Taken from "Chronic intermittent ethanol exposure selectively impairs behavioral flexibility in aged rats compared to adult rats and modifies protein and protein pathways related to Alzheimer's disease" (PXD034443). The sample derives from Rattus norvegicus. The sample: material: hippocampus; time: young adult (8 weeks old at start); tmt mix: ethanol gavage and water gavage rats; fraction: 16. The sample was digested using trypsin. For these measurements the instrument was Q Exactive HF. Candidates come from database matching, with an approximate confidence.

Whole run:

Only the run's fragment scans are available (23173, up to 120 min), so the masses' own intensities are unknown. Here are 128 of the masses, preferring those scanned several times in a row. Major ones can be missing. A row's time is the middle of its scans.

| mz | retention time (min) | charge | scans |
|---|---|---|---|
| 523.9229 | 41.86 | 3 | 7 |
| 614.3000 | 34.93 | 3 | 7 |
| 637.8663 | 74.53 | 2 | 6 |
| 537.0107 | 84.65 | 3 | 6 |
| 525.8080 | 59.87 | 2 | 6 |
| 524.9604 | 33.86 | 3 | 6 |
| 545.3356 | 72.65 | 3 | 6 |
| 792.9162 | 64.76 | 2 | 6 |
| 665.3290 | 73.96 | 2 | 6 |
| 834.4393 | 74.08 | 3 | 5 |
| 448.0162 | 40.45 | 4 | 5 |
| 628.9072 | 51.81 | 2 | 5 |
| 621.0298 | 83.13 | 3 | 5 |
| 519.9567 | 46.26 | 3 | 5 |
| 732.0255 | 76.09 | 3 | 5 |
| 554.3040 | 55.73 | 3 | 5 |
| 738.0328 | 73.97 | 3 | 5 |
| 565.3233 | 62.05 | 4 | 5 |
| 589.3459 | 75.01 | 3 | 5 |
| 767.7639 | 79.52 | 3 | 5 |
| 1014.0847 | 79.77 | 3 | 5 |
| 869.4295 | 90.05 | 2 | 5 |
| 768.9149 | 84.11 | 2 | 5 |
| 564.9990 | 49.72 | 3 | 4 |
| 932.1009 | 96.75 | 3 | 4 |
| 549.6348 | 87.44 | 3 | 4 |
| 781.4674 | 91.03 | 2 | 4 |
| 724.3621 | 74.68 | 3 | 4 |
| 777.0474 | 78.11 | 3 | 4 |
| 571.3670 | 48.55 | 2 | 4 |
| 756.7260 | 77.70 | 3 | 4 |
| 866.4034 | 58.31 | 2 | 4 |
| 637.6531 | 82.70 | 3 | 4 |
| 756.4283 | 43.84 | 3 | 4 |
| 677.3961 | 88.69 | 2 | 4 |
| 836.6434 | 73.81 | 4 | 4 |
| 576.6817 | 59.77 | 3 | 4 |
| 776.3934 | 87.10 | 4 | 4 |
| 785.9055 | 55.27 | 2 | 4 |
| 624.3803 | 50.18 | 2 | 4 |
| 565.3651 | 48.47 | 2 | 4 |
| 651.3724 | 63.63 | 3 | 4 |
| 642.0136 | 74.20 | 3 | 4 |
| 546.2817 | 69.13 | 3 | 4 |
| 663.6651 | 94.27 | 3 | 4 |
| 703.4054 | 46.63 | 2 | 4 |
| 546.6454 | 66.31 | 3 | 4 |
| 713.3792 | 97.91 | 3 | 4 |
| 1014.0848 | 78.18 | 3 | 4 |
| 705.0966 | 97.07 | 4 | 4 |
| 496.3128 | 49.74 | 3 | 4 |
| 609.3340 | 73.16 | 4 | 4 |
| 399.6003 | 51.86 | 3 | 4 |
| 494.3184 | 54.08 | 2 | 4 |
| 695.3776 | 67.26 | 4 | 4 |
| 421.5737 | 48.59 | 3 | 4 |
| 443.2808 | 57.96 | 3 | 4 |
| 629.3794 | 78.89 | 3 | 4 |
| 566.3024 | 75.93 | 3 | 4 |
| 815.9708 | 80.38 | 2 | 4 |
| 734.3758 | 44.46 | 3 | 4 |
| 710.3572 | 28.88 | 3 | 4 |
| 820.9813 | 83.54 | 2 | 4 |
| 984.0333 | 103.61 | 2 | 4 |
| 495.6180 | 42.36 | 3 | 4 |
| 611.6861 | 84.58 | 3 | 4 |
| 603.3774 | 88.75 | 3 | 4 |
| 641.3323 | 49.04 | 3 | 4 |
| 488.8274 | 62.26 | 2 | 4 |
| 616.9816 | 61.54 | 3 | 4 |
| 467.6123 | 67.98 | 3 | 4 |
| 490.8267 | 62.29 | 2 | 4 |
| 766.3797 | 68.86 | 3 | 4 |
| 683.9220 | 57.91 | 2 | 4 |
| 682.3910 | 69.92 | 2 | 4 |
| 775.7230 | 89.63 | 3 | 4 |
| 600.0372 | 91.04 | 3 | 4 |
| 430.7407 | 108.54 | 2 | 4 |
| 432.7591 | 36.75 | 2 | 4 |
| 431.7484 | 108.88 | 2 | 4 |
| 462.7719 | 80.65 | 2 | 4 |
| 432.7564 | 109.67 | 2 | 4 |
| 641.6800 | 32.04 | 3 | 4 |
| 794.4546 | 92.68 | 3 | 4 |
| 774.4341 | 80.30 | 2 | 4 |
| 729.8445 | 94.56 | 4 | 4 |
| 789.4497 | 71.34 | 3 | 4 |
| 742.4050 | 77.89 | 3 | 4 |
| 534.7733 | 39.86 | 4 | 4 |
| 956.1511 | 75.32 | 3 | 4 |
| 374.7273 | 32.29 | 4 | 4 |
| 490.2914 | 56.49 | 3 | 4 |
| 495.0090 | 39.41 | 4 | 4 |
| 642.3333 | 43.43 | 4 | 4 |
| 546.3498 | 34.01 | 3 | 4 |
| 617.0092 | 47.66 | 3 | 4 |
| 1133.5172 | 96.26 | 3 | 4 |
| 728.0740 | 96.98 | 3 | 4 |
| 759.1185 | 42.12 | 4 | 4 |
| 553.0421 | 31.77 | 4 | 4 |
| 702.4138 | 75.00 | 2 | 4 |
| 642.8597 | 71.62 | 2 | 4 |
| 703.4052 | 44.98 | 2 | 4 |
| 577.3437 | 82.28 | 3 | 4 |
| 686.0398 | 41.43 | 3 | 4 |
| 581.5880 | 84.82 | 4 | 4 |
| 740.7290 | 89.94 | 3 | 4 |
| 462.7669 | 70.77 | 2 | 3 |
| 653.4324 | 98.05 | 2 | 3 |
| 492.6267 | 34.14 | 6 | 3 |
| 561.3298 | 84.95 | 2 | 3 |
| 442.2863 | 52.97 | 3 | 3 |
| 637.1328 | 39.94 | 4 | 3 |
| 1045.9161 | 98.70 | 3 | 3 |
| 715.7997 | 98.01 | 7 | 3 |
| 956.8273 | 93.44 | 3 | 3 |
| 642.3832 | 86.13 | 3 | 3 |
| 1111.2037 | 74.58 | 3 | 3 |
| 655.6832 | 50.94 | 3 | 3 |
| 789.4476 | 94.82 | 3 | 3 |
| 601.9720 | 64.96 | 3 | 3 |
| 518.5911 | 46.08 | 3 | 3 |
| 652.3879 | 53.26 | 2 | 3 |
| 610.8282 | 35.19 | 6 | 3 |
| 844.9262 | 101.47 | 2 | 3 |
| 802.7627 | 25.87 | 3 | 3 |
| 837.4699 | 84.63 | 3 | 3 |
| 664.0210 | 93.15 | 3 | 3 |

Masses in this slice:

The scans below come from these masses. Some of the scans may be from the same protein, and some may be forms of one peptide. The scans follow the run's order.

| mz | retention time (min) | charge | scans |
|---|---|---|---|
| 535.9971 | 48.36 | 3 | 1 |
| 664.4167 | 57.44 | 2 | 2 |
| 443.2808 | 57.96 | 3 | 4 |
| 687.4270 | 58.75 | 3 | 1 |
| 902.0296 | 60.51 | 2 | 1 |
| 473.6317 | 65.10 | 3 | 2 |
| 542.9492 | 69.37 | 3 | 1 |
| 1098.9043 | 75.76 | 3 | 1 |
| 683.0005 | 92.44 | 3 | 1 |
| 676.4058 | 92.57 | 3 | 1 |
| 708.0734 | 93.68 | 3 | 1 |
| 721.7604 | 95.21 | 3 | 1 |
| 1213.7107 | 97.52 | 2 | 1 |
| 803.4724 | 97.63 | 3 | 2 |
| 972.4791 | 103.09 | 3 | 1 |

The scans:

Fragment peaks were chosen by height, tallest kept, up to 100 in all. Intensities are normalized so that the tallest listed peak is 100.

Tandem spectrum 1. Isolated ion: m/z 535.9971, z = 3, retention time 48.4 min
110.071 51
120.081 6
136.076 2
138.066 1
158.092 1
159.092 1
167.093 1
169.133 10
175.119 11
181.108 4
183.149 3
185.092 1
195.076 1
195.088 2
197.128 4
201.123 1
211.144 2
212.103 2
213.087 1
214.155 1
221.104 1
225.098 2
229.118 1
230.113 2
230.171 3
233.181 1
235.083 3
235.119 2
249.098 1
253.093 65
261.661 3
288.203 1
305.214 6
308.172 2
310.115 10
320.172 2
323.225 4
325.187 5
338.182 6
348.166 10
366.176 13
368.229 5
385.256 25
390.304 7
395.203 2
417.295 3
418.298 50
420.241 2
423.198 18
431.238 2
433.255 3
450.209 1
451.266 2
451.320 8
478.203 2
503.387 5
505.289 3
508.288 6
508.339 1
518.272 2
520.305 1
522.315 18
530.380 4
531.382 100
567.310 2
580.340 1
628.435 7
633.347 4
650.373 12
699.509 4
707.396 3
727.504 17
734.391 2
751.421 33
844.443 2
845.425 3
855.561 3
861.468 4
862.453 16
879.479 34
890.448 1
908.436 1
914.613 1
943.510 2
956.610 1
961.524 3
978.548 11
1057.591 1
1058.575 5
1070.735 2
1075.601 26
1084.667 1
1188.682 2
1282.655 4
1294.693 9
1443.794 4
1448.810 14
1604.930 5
What each peak is: 110.071 imm H, 158.092 y1-17, 169.133 PV-28 internal, 175.119 y1, 183.149 IP-28 internal, 197.128 PV internal, 211.144 IP internal, 212.103 QT-18 internal, 230.113 QT internal, 235.119 HP internal, 261.661 y4^2, 288.203 y2, 305.214 cleaved tag, 325.187 PVQ internal, 368.229 y3-17, 385.256 y3, 390.304 a1, 418.298 b1, 431.238 y7-18^2, 503.387 a2, 505.289 y4-17, 522.315 y4, 531.382 b2, 628.435 b3, 633.347 y5-17, 650.373 y5, 699.509 a4, 727.504 b4, 734.391 y6-17, 751.421 y6, 855.561 b5, 861.468 y7-18, 862.453 y7-17, 879.479 y7, 956.610 b6, 961.524 y8-17, 978.548 y8, 1057.591 y9-18, 1058.575 y9-17, 1075.601 y9, 1084.667 b7, 1188.682 y10
Leading candidate: (tmtpro)-LIPVQTQHPIR, 99%
From: Glucose-6-phosphate isomerase (Gpi, Q6P6V0)

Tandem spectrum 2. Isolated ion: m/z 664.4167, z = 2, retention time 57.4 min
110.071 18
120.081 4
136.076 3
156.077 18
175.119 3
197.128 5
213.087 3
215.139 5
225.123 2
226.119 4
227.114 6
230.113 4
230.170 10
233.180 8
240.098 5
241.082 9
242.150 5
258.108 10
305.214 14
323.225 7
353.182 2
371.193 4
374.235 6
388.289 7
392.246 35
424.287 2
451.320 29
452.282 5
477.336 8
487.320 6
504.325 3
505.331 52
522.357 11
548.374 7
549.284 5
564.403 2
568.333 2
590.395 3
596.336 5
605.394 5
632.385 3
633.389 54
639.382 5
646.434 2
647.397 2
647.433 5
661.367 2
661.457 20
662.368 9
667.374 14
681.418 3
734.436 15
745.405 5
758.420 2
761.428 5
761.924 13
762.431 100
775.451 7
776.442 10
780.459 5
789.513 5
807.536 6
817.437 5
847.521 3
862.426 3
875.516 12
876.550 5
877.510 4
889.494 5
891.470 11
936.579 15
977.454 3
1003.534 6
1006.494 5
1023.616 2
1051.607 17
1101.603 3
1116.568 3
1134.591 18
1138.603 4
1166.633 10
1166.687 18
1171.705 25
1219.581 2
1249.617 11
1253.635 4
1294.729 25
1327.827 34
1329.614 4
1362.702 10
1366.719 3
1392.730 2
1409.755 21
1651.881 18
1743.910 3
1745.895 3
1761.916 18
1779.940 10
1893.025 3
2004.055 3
What each peak is: 120.081 imm F, 305.214 cleaved tag, 424.287 a1, 451.320 y1, 452.282 b1, 564.403 y2, 596.336 b3, 639.382 a4, 661.457 y3, 667.374 b4, 789.513 y5, 876.550 y6, 877.510 b6, 1327.827 prec
Leading candidate: (tmtpro)-FSGAPLK(tmtpro), 90%
From: Metaxin (Mtx3, A0ABK0LPS2)

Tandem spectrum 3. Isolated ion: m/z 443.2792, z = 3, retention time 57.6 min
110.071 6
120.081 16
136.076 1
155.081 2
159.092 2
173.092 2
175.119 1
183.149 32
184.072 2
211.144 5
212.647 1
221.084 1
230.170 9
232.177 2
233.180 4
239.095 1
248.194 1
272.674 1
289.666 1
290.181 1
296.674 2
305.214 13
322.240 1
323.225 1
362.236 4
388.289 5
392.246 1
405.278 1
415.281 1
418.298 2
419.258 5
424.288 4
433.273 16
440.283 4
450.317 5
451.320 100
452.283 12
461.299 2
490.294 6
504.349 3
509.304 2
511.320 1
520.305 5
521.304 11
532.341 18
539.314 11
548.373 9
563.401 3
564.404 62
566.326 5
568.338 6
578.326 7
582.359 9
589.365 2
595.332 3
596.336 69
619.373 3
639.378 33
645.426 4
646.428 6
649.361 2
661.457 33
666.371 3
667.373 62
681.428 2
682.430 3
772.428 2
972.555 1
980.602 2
Same neutral mass as scan 2, at another charge and at about the same time. Shared peaks include scan 2's b1, b3, b4, y1, y2 and y3.
What each peak is: 120.081 imm F, 183.149 PL-28 internal, 211.144 PL internal, 305.214 cleaved tag, 424.288 a1, 451.320 y1, 452.283 b1, 511.320 a2, 521.304 b2-18, 539.314 b2, 564.404 y2, 568.338 a3, 578.326 b3-18, 596.336 b3, 639.378 a4, 649.361 b4-18, 661.457 y3, 667.373 b4
Leading candidate: (tmtpro)-FSGAPLK(tmtpro), 99%
From: Metaxin (Mtx3, A0ABK0LPS2)

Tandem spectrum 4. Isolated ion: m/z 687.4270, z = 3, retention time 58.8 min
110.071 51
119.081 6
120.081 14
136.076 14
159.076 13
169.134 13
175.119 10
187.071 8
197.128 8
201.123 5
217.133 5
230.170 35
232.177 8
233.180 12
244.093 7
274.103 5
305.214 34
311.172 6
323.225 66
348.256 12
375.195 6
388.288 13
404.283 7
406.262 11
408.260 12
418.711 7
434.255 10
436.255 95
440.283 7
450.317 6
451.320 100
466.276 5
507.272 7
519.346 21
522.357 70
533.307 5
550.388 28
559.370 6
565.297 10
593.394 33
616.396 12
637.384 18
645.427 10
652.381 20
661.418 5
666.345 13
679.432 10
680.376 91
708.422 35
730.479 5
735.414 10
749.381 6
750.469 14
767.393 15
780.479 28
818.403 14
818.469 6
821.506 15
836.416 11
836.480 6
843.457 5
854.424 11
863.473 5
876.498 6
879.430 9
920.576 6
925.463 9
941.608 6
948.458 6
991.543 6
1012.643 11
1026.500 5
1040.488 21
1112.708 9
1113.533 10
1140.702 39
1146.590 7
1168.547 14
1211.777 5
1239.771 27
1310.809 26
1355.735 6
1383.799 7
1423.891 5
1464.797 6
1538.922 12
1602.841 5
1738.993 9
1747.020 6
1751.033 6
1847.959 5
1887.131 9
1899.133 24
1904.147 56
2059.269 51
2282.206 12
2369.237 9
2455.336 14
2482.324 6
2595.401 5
What each peak is: 120.081 imm F, 305.214 cleaved tag, 451.320 y1, 522.357 y2, 637.384 y3, 750.469 y4, 821.506 y5, 920.576 y6, 941.608 b3, 1012.643 b4, 1112.708 a5, 1140.702 b5, 1211.777 a6, 1239.771 b6, 1310.809 b7, 1423.891 b8, 1538.922 b9
Leading candidate: (tmtpro)-K(tmtpro)GFAQVAIDAK(tmtpro), 99%
From: Transmembrane protein 68 (Tmem68, D3ZF19)

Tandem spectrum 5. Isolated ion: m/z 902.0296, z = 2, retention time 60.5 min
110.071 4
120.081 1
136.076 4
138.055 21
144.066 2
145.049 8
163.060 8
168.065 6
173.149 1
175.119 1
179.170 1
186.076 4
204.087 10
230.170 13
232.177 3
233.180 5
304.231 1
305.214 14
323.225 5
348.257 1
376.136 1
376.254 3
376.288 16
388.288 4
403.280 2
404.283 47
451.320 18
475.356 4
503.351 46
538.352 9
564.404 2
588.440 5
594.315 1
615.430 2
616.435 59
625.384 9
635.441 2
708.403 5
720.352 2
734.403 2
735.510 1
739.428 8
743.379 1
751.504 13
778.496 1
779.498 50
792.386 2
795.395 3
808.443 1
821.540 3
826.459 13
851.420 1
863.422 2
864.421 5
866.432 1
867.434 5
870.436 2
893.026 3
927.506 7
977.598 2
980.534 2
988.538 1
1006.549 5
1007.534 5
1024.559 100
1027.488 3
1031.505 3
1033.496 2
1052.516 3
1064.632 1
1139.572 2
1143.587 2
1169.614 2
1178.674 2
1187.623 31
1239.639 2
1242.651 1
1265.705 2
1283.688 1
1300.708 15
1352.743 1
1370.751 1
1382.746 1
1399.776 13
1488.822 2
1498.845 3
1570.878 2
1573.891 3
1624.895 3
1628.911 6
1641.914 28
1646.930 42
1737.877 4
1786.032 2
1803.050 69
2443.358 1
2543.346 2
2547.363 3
What each peak is: 136.076 imm Y, 305.214 cleaved tag, 376.288 a1, 404.283 b1, 451.320 y1, 475.356 a2, 503.351 b2, 538.352 y2, 588.440 a3, 594.315 y8^2, 616.435 b3, 625.384 y3, 739.428 y4, 751.504 a4, 779.498 b4, 808.443 y5-18, 826.459 y5, 893.026 prec-18^2, 927.506 y6, 977.598 b6, 1006.549 y7-18, 1007.534 y7-17, 1024.559 y7, 1064.632 b7, 1169.614 y8-18, 1178.674 b8, 1187.623 y8, 1265.705 b9, 1283.688 y9-17, 1300.708 y9, 1352.743 b10, 1382.746 y10-17, 1399.776 y10, 1803.050 prec
Leading candidate: (tmtpro)-VVLYPTSNSSK(tmtpro), 99%
From: Calcium dependent secretion activator 2 (Cadps2, A0A8I6GDI0)

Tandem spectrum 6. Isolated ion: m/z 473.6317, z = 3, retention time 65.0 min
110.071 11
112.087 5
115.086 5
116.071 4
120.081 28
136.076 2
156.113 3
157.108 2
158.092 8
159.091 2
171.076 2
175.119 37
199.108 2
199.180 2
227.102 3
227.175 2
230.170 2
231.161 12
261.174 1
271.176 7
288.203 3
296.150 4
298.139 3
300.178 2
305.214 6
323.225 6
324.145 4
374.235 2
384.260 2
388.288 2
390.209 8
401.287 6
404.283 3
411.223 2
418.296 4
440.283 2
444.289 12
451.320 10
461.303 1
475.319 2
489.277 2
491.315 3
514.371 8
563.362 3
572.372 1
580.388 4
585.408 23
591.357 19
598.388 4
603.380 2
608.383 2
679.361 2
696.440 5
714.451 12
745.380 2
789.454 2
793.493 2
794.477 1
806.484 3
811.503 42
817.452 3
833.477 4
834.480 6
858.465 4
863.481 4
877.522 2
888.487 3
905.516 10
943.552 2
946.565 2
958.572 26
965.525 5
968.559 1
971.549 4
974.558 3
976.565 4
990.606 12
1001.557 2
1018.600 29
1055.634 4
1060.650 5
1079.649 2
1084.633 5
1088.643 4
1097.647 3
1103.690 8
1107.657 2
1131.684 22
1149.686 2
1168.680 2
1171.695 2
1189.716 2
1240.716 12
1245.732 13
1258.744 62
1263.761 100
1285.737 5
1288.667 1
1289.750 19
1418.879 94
What each peak is: 112.087 imm R-17, 120.081 imm F, 157.108 y1-18, 158.092 y1-17, 175.119 y1, 231.161 b1^2, 271.176 y2-17, 288.203 y2, 298.139 PEA internal, 305.214 cleaved tag, 384.260 y3-17, 401.287 y3, 411.223 PEAL internal, 514.371 y4, 580.388 a2, 585.408 y5, 591.357 b2-17, 608.383 b2, 696.440 y6-18, 714.451 y6, 793.493 y7-18, 794.477 y7-17, 806.484 a4, 811.503 y7, 817.452 b4-17, 834.480 b4, 877.522 a5, 888.487 b5-17, 905.516 b5, 958.572 y8, 990.606 a6, 1018.600 b6, 1103.690 a7, 1131.684 b7, 1418.879 prec
Leading candidate: (tmtpro)-RFPEALLLR, 99%
From: Carboxypeptidase (Ctsa, A6JXC2)

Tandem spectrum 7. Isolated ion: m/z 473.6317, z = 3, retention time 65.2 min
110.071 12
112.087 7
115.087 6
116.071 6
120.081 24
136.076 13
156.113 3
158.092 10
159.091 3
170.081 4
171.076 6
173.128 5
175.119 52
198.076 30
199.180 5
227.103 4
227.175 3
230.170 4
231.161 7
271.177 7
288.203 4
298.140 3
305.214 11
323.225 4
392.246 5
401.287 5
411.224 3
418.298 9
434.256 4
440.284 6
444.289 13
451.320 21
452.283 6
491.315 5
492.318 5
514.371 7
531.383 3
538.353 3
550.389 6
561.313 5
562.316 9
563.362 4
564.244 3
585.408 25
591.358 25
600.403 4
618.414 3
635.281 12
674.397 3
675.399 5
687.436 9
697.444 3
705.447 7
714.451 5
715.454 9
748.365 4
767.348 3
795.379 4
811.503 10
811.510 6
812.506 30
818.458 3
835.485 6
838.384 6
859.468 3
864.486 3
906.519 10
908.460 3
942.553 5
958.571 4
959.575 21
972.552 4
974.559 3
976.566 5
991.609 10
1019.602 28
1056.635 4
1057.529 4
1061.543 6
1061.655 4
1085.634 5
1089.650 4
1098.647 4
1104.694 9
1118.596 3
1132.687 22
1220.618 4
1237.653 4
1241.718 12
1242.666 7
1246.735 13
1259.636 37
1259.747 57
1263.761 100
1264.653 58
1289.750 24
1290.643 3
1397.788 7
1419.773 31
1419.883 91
The same precursor as scan 6 and at about the same time. Recurring here: scan 6's y1, y2, y3, y4, y5, y6, y7 and y8.
What each peak is: 112.087 imm R-17, 120.081 imm F, 158.092 y1-17, 175.119 y1, 231.161 b1^2, 271.177 y2-17, 288.203 y2, 305.214 cleaved tag, 401.287 y3, 514.371 y4, 585.408 y5, 591.358 b2-17, 714.451 y6, 811.503 y7, 958.571 y8
Leading candidate: (tmtpro)-RFPEALLLR, 99%
From: Carboxypeptidase (Ctsa, A6JXC2)

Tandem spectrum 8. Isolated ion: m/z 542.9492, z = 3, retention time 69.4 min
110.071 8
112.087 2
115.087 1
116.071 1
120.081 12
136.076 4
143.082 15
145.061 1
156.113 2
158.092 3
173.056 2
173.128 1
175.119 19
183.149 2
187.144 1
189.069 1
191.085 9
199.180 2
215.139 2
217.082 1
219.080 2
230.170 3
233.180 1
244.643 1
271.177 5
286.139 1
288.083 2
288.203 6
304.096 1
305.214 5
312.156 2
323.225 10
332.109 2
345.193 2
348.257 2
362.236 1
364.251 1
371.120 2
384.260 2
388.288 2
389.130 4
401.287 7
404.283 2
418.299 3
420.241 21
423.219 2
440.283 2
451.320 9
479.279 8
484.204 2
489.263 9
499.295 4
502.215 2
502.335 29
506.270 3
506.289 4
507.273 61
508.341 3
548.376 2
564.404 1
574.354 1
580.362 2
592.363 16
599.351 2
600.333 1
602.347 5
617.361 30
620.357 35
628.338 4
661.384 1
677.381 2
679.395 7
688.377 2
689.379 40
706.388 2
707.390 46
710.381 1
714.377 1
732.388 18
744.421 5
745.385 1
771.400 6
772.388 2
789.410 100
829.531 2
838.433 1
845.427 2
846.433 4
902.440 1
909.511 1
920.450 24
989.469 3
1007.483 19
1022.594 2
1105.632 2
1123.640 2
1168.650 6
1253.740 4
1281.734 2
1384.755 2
What each peak is: 112.087 imm R-17, 145.061 GD-28 internal, 158.092 y1-17, 173.056 GD internal, 175.119 y1, 187.144 TL-28 internal, 189.069 MG internal, 191.085 SM-28 internal, 215.139 TL internal, 217.082 DT internal, 219.080 SM internal, 271.177 y2-17, 288.083 GDD internal, 288.203 y2, 304.096 MGD internal, 305.214 cleaved tag, 332.109 DDT internal, 384.260 y3-17, 389.130 GDDT internal, 401.287 y3, 420.241 b1, 479.279 a2, 489.263 b2-18, 502.335 y4, 507.273 b2, 592.363 a3, 599.351 y5-18, 600.333 y5-17, 602.347 b3-18, 617.361 y5, 620.357 b3, 679.395 a4, 689.379 b4-18, 707.390 b4, 714.377 y6-18, 732.388 y6, 771.400 y7-18, 772.388 y7-17, 789.410 y7, 838.433 b5, 902.440 y8-18, 920.450 y8, 989.469 y9-18, 1007.483 y9
Leading candidate: (tmtpro)-DSLSMGDDTLLR, 99%
From: Receptor-type tyrosine-protein phosphatase N2 (Ptprn2, Q63475)

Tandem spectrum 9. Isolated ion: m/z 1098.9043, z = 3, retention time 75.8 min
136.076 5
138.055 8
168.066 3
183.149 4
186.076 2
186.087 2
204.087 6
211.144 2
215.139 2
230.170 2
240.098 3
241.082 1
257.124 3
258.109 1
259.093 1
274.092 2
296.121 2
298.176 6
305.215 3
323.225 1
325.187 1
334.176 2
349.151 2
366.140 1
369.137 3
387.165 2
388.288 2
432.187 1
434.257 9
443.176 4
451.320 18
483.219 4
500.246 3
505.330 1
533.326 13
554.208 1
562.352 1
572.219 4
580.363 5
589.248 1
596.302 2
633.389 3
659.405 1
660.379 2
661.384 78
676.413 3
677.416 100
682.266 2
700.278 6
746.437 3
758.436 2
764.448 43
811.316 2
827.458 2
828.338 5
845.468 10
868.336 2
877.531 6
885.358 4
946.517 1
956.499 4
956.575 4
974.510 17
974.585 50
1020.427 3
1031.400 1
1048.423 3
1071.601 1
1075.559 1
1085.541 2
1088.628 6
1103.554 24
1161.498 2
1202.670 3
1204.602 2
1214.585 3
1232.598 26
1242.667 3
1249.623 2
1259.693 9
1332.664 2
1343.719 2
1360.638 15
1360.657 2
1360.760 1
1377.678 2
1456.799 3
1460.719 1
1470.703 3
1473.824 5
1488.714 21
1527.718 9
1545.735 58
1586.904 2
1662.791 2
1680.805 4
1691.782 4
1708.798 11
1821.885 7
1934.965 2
What each peak is: 136.076 imm Y, 183.149 PL-28 internal, 186.087 QG internal, 211.144 PL internal, 215.139 LT internal, 240.098 EQ-18 internal, 241.082 EE-18 internal, 257.124 QQ internal, 258.109 EQ internal, 259.093 EE internal, 298.176 PLS internal, 305.215 cleaved tag, 325.187 VQP internal, 334.176 GYI internal, 349.151 QGY internal, 387.165 TGNN internal, 434.257 b1, 443.176 PSEE internal, 451.320 y1, 505.330 a2, 533.326 b2, 562.352 y2-18, 572.219 PSEEE internal, 580.363 y2, 633.389 a3, 659.405 y3-18, 661.384 b3, 677.416 y3, 700.278 PSEEEQ internal, 746.437 y4-18, 758.436 b4, 764.448 y4, 827.458 b5-18, 845.468 b5, 877.531 y5, 946.517 a6, 956.499 b6-18, 956.575 y6-18, 974.510 b6, 974.585 y6, 1071.601 y7-17, 1075.559 a7, 1085.541 b7-18, 1088.628 y7, 1103.554 b7, 1202.670 y8, 1204.602 a8, 1214.585 b8-18, 1232.598 b8, 1242.667 y9-17, 1259.693 y9, 1332.664 a9, 1343.719 y10-17, 1360.657 b9, 1456.799 y11-17, 1460.719 a10, 1470.703 b10-18, 1473.824 y11, 1488.714 b10, 1527.718 b11-18, 1545.735 b11, 1586.904 y12, 1680.805 a12, 1691.782 b12-17, 1708.798 b12, 1821.885 b13, 1934.965 b14
Leading candidate: (tmtpro)-EVQPSEEEQQGYILTGNNPLSPEK(tmtpro), 99%
From: Receptor-type tyrosine-protein phosphatase N2 (Ptprn2, Q63475)

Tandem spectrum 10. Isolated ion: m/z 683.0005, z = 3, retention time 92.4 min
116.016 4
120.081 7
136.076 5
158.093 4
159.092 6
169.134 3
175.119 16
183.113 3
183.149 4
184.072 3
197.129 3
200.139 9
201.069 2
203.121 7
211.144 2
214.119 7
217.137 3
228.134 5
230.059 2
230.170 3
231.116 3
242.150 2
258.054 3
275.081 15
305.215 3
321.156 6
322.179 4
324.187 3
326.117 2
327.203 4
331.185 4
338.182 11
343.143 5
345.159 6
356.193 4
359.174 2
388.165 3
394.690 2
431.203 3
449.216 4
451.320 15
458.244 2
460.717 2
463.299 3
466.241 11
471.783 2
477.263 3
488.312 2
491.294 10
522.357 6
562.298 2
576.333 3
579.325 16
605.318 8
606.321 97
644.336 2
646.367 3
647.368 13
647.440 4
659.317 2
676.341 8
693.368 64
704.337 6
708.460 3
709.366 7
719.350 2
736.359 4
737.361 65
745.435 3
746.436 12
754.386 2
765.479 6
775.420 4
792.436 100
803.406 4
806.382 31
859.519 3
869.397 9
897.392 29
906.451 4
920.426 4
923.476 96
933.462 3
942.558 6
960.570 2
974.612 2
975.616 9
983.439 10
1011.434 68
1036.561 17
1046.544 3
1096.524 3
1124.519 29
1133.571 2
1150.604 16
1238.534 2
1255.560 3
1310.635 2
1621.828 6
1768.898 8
What each peak is: 136.076 imm Y, 158.093 y1-17, 159.092 imm W, 175.119 y1, 200.139 NL-28 internal, 203.121 MV-28 internal, 214.119 VN internal, 228.134 NL internal, 231.116 MV internal, 242.150 LQ internal, 275.081 C(cam)N internal, 305.215 cleaved tag, 321.156 y2-17, 327.203 VNL internal, 338.182 y2, 345.159 MVN internal, 356.193 NLQ internal, 359.174 NLM internal, 388.165 C(cam)NL internal, 449.216 y3-17, 458.244 NLMV internal, 463.299 a1, 466.241 y3, 491.294 b1, 562.298 y4-17, 579.325 y4, 606.321 b2, 676.341 y5-17, 693.368 y5, 709.366 a3, 719.350 b3-18, 737.361 b3, 792.436 y6, 869.397 a4, 897.392 b4, 906.451 y7-17, 923.476 y7, 983.439 a5, 1011.434 b5, 1036.561 y8, 1096.524 a6, 1124.519 b6, 1133.571 y9-17, 1150.604 y9, 1238.534 b7-17, 1255.560 b7, 1310.635 y10
Leading candidate: (tmtpro)-WDMC(cam)NLMVNLQYR, 99%
From: Carboxypeptidase (Ctsa, A6JXC2)

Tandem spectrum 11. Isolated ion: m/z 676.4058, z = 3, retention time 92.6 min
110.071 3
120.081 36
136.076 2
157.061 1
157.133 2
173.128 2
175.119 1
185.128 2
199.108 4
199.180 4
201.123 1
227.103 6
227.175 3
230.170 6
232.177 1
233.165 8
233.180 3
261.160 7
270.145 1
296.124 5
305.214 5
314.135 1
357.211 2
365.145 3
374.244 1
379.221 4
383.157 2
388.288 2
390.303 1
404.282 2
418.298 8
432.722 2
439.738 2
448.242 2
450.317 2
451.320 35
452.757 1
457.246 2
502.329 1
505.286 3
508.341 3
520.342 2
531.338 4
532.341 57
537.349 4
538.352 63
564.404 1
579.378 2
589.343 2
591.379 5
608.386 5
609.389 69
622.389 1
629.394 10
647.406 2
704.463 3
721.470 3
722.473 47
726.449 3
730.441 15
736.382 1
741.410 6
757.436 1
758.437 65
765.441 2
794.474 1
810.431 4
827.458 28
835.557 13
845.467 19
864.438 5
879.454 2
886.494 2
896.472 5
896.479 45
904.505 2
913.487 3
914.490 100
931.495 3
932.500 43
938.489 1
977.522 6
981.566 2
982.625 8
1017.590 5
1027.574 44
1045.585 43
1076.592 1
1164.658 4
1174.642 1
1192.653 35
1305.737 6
What each peak is: 120.081 imm F, 157.133 IA-28 internal, 173.128 SL-28 internal, 185.128 IA internal, 199.108 PE-28 internal, 199.180 II-28 internal, 201.123 SL internal, 227.103 PE internal, 227.175 II internal, 233.165 LF-28 internal, 261.160 LF internal, 296.124 PES-18 internal, 305.214 cleaved tag, 314.135 PES internal, 374.244 LFI internal, 390.303 a1, 418.298 b1, 451.320 y1, 520.342 y2-18, 532.341 b2, 538.352 y2, 591.379 y3-18, 609.389 y3, 629.394 b3, 704.463 y4-18, 722.473 y4, 730.441 a4, 741.410 b4-17, 758.437 b4, 827.458 b5-18, 835.557 y5, 845.467 b5, 904.505 a6, 914.490 b6-18, 932.500 b6, 982.625 y6, 1017.590 a7, 1027.574 b7-18, 1045.585 b7, 1164.658 a8, 1174.642 b8-18, 1192.653 b8, 1305.737 b9
Leading candidate: (tmtpro)-LNPESSLFIIASK(tmtpro), 99%
From: Glucose-6-phosphate isomerase (Gpi, Q6P6V0)

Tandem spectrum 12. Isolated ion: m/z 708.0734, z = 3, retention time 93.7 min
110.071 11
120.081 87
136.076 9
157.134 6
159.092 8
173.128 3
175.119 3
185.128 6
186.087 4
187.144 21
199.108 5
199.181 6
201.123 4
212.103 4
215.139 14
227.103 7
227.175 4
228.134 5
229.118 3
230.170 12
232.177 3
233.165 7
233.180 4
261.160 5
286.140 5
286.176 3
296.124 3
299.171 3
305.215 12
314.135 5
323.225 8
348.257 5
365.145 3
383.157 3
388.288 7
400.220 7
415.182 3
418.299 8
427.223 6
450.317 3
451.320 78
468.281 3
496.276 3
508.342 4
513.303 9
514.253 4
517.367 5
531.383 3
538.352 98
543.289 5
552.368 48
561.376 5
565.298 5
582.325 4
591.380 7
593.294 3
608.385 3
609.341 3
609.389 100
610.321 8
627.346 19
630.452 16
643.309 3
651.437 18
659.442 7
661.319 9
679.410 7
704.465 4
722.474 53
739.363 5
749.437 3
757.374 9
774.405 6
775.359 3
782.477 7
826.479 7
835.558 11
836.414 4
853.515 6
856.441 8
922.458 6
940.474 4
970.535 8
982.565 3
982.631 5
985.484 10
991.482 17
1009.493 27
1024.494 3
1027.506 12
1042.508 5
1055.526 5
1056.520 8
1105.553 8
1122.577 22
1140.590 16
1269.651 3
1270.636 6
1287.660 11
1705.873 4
Against scan 11, this peptide measures about 95.00 Da heavier. Recurring here: that scan's y1, y2, y3, y4, y5 and y6. Shifted by that mass: scan 11's b1 to 513.303 (b5 here), b2 to 627.346 (b6 here), b5 to 940.474 (b9 here), b6 to 1027.506 (b10 here), b7 to 1140.590 (b11 here).
What each peak is: 120.081 imm F, 157.134 LA-28 internal, 173.128 SL-28 internal, 185.128 LA internal, 186.087 AN internal, 187.144 a2, 199.108 PE-28 internal, 199.181 II-28 internal, 201.123 SL internal, 212.103 NP internal, 215.139 b2, 227.103 PE internal, 227.175 II internal, 228.134 NL internal, 233.165 LF-28 internal, 261.160 LF internal, 286.176 b3, 296.124 PES-18 internal, 299.171 LAN internal, 305.215 cleaved tag, 314.135 PES internal, 400.220 b4, 451.320 y1, 496.276 b5-17, 513.303 b5, 514.253 PESSL internal, 538.352 y2, 591.380 y3-18, 609.341 b6-18, 609.389 y3, 610.321 b6-17, 627.346 b6, 661.319 PESSLF internal, 704.465 y4-18, 722.474 y4, 835.558 y5, 836.414 b8-17, 922.458 b9-18, 940.474 b9, 982.631 y6, 1009.493 b10-18, 1027.506 b10, 1122.577 b11-18, 1140.590 b11, 1269.651 b12-18, 1270.636 b12-17, 1287.660 b12
Leading candidate: TLANLNPESSLFIIASK(tmtpro), 99%
From: Glucose-6-phosphate isomerase (Gpi, Q6P6V0)

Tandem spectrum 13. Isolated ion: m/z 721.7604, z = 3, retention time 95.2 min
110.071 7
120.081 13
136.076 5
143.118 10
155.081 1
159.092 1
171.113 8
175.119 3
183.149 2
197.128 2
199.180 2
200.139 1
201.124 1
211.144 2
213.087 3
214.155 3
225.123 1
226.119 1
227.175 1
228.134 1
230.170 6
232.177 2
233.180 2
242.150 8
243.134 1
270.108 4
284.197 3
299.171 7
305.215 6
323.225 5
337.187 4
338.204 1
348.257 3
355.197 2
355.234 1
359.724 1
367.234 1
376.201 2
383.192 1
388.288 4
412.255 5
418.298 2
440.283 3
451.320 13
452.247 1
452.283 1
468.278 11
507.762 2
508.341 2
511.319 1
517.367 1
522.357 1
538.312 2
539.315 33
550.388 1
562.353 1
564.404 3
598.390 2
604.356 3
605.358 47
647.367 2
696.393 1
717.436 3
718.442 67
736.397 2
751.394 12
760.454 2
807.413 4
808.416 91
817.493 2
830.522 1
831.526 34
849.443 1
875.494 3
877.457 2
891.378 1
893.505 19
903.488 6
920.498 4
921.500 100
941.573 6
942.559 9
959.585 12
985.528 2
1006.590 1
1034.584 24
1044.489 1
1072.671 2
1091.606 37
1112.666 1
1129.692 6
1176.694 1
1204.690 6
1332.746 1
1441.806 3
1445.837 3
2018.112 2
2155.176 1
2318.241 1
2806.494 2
What each peak is: 136.076 imm Y, 143.118 GI-28 internal, 171.113 GI internal, 199.180 II-28 internal, 213.087 PD internal, 214.155 LQ-28 internal, 227.175 II internal, 242.150 LQ internal, 270.108 PDG internal, 284.197 GII internal, 299.171 GLQ internal, 305.215 cleaved tag, 355.234 LQL internal, 359.724 y4^2, 383.192 PDGI internal, 412.255 IGLQ internal, 440.283 a1, 451.320 y1, 452.247 QLIN(-nh3) internal, 468.278 b1, 508.341 y2, 511.319 a2, 539.315 b2, 605.358 y3, 718.442 y4, 751.394 b4, 808.416 b5, 831.526 y5, 893.505 a6, 903.488 b6-18, 921.500 b6, 942.559 y6-17, 959.585 y6, 1006.590 a7, 1034.584 b7, 1072.671 y7, 1091.606 b8, 1112.666 y8-17, 1129.692 y8, 1176.694 a9, 1204.690 b9, 1332.746 b10, 1445.837 b11
Leading candidate: (tmtpro)-YAPDGIIGLQLIN(-nh3)GK(tmtpro), 75%
From: Glutamate receptor ionotropic, NMDA 1 (Grin1, P35439), if the peptide is right

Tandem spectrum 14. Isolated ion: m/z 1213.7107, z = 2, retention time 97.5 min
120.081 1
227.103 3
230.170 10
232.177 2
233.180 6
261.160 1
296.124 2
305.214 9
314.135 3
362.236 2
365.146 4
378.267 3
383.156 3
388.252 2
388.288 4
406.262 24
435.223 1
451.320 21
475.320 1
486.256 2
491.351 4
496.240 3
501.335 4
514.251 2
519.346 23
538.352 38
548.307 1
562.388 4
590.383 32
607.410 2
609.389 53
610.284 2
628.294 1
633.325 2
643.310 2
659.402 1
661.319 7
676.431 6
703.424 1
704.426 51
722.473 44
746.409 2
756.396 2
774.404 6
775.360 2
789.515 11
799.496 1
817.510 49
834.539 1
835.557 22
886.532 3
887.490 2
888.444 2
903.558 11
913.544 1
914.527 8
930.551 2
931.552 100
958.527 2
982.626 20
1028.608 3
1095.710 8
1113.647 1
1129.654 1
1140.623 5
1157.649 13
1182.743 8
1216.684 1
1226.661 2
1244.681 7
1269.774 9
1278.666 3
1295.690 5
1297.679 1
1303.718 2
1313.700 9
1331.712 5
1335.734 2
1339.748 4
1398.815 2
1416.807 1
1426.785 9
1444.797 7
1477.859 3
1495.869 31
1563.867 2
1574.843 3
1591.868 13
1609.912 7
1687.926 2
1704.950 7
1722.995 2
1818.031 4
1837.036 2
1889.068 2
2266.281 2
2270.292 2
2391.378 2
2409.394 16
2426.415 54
Compared with scan 12, the neutral mass is about 304.21 Da heavier. The peaks in common include that scan's y1, y2, y3, y4, y5 and y6. Moved by the same mass: scan 12's b2 to 519.346, b3 to 590.383, b4 to 704.426, b5 to 817.510, b6 to 931.552.
What each peak is: 120.081 imm F, 227.103 PE internal, 261.160 LF internal, 296.124 PES-18 internal, 305.214 cleaved tag, 314.135 PES internal, 378.267 a1, 406.262 b1, 435.223 SSLF internal, 451.320 y1, 491.351 a2, 501.335 b2-18, 514.251 PESSL internal, 519.346 b2, 538.352 y2, 562.388 a3, 590.383 b3, 609.389 y3, 661.319 PESSLF internal, 676.431 a4, 704.426 b4, 722.473 y4, 789.515 a5, 799.496 b5-18, 817.510 b5, 835.557 y5, 903.558 a6, 913.544 b6-18, 914.527 b6-17, 931.552 b6, 982.626 y6, 1028.608 b7, 1095.710 y7, 1129.654 a8, 1140.623 b8-17, 1157.649 b8, 1182.743 y8, 1216.684 a9, 1226.661 b9-18, 1244.681 b9, 1269.774 y9, 1303.718 a10, 1313.700 b10-18, 1331.712 b10, 1398.815 y10, 1416.807 a11, 1426.785 b11-18, 1444.797 b11, 1477.859 y11-18, 1495.869 y11, 1563.867 a12, 1574.843 b12-17, 1591.868 b12, 1609.912 y12, 1687.926 b13-17, 1704.950 b13, 1722.995 y13, 1818.031 b14, 1837.036 y14, 1889.068 b15, 2426.415 prec
Leading candidate: (tmtpro)-TLANLNPESSLFIIASK(tmtpro), 99%
From: Glucose-6-phosphate isomerase (Gpi, Q6P6V0)

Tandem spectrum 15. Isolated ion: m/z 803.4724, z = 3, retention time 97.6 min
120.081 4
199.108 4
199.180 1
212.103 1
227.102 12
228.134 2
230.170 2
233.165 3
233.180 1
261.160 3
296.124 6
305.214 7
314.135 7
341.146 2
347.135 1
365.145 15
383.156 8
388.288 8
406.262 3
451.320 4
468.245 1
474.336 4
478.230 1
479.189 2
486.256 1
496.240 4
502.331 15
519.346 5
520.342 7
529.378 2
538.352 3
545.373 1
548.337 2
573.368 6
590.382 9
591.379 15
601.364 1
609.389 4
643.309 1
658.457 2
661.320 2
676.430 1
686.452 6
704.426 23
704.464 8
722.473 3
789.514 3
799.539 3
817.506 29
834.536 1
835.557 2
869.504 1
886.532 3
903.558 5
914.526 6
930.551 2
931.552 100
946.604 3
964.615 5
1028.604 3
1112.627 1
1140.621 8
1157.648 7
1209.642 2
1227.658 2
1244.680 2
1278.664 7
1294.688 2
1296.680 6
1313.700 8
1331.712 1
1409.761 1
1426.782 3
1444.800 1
What each peak is: -
Leading candidate: unidentified

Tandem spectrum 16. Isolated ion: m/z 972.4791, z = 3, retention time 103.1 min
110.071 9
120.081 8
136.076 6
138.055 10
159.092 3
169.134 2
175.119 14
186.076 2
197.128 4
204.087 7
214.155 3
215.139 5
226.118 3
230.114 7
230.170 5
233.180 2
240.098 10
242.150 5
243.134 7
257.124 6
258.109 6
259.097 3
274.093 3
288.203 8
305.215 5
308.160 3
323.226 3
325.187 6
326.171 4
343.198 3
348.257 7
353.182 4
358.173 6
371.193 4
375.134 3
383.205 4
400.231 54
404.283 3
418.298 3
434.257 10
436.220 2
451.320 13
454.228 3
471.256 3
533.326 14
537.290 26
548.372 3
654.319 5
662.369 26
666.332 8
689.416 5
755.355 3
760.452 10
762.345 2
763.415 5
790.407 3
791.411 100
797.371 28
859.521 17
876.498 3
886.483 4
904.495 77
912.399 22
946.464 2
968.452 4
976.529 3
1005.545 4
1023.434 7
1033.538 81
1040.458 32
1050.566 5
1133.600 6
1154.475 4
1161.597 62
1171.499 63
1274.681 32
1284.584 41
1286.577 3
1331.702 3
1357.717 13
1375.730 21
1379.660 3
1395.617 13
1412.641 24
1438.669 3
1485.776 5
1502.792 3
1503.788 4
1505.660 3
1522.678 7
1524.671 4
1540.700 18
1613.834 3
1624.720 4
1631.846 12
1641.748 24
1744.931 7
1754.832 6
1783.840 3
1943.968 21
What each peak is: 110.071 imm H, 175.119 y1, 197.128 LT-18 internal, 214.155 QL-28 internal, 215.139 LT internal, 226.118 PQ internal, 230.114 TQ internal, 240.098 EQ-18 internal, 242.150 QL internal, 243.134 EL internal, 257.124 QQ internal, 258.109 EQ internal, 305.215 cleaved tag, 325.187 QLT-18 internal, 343.198 QLT internal, 353.182 LEQ-18 internal, 358.173 TQQ internal, 371.193 LEQ internal, 375.134 MQD internal, 383.205 y3-17, 400.231 y3, 434.257 b1, 471.256 QLTQ internal, 533.326 b2, 537.290 y4, 662.369 b3, 666.332 y5, 762.345 y12-17^2, 763.415 a4, 791.411 b4, 797.371 y6, 876.498 a5, 886.483 b5-18, 904.495 b5, 912.399 y7, 1005.545 a6, 1023.434 y8-17, 1033.538 b6, 1040.458 y8, 1133.600 a7, 1154.475 y9-17, 1161.597 b7, 1171.499 y9, 1274.681 b8, 1284.584 y10, 1357.717 b9-18, 1375.730 b9, 1395.617 y11-17, 1412.641 y11, 1485.776 b10-18, 1503.788 b10, 1522.678 y12-18, 1540.700 y12, 1613.834 b11-18, 1624.720 y13-17, 1631.846 b11, 1641.748 y13, 1744.931 b12, 1754.832 y14
Leading candidate: (tmtpro)-EVEELEQLTQQLMQDMEHPQR, 99%
From: Zyxin (Zyx, D4A7U1)

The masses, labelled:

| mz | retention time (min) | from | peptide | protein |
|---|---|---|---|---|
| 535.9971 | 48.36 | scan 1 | (tmtpro)-LIPVQTQHPIR | Gpi |
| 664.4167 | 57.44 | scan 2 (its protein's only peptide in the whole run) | (tmtpro)-FSGAPLK(tmtpro) | Mtx3 (rests on one peptide) |
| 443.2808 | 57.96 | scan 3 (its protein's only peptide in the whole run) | (tmtpro)-FSGAPLK(tmtpro) | Mtx3 (rests on one peptide) |
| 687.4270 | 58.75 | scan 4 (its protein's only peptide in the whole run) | (tmtpro)-K(tmtpro)GFAQVAIDAK(tmtpro) | Tmem68 (rests on one peptide) |
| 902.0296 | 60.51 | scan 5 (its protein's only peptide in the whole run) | (tmtpro)-VVLYPTSNSSK(tmtpro) | Cadps2 (rests on one peptide) |
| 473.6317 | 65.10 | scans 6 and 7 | (tmtpro)-RFPEALLLR | Ctsa |
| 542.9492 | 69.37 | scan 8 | (tmtpro)-DSLSMGDDTLLR | Ptprn2 |
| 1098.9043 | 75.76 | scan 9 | (tmtpro)-EVQPSEEEQQGYILTGNNPLSPEK(tmtpro) | Ptprn2 |
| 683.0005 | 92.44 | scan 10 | (tmtpro)-WDMC(cam)NLMVNLQYR | Ctsa |
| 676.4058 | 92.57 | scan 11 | (tmtpro)-LNPESSLFIIASK(tmtpro) | Gpi |
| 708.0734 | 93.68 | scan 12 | TLANLNPESSLFIIASK(tmtpro) | Gpi |
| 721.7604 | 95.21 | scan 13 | (tmtpro)-YAPDGIIGLQLIN(-nh3)GK(tmtpro) (uncertain) | Grin1, if the peptide is right |
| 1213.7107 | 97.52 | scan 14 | (tmtpro)-TLANLNPESSLFIIASK(tmtpro) | Gpi |
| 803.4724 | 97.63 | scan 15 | no label | - |
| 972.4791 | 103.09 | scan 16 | (tmtpro)-EVEELEQLTQQLMQDMEHPQR | Zyx |

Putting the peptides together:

- Scans 1, 11, 12 and 14: 3 peptides of Glucose-6-phosphate isomerase (Gpi, Q6P6V0). These scans cover residues 195-211 and 407-417 of its 558 residues.
- Scans 6, 7 and 10: 2 peptides of Carboxypeptidase (Ctsa, A6JXC2). These scans cover residues 325-333 and 372-384 of its 493 residues.
- Scans 8 and 9: 2 peptides of Receptor-type tyrosine-protein phosphatase N2 (Ptprn2, Q63475). These scans cover residues 290-301 and 491-514 of its 1004 residues.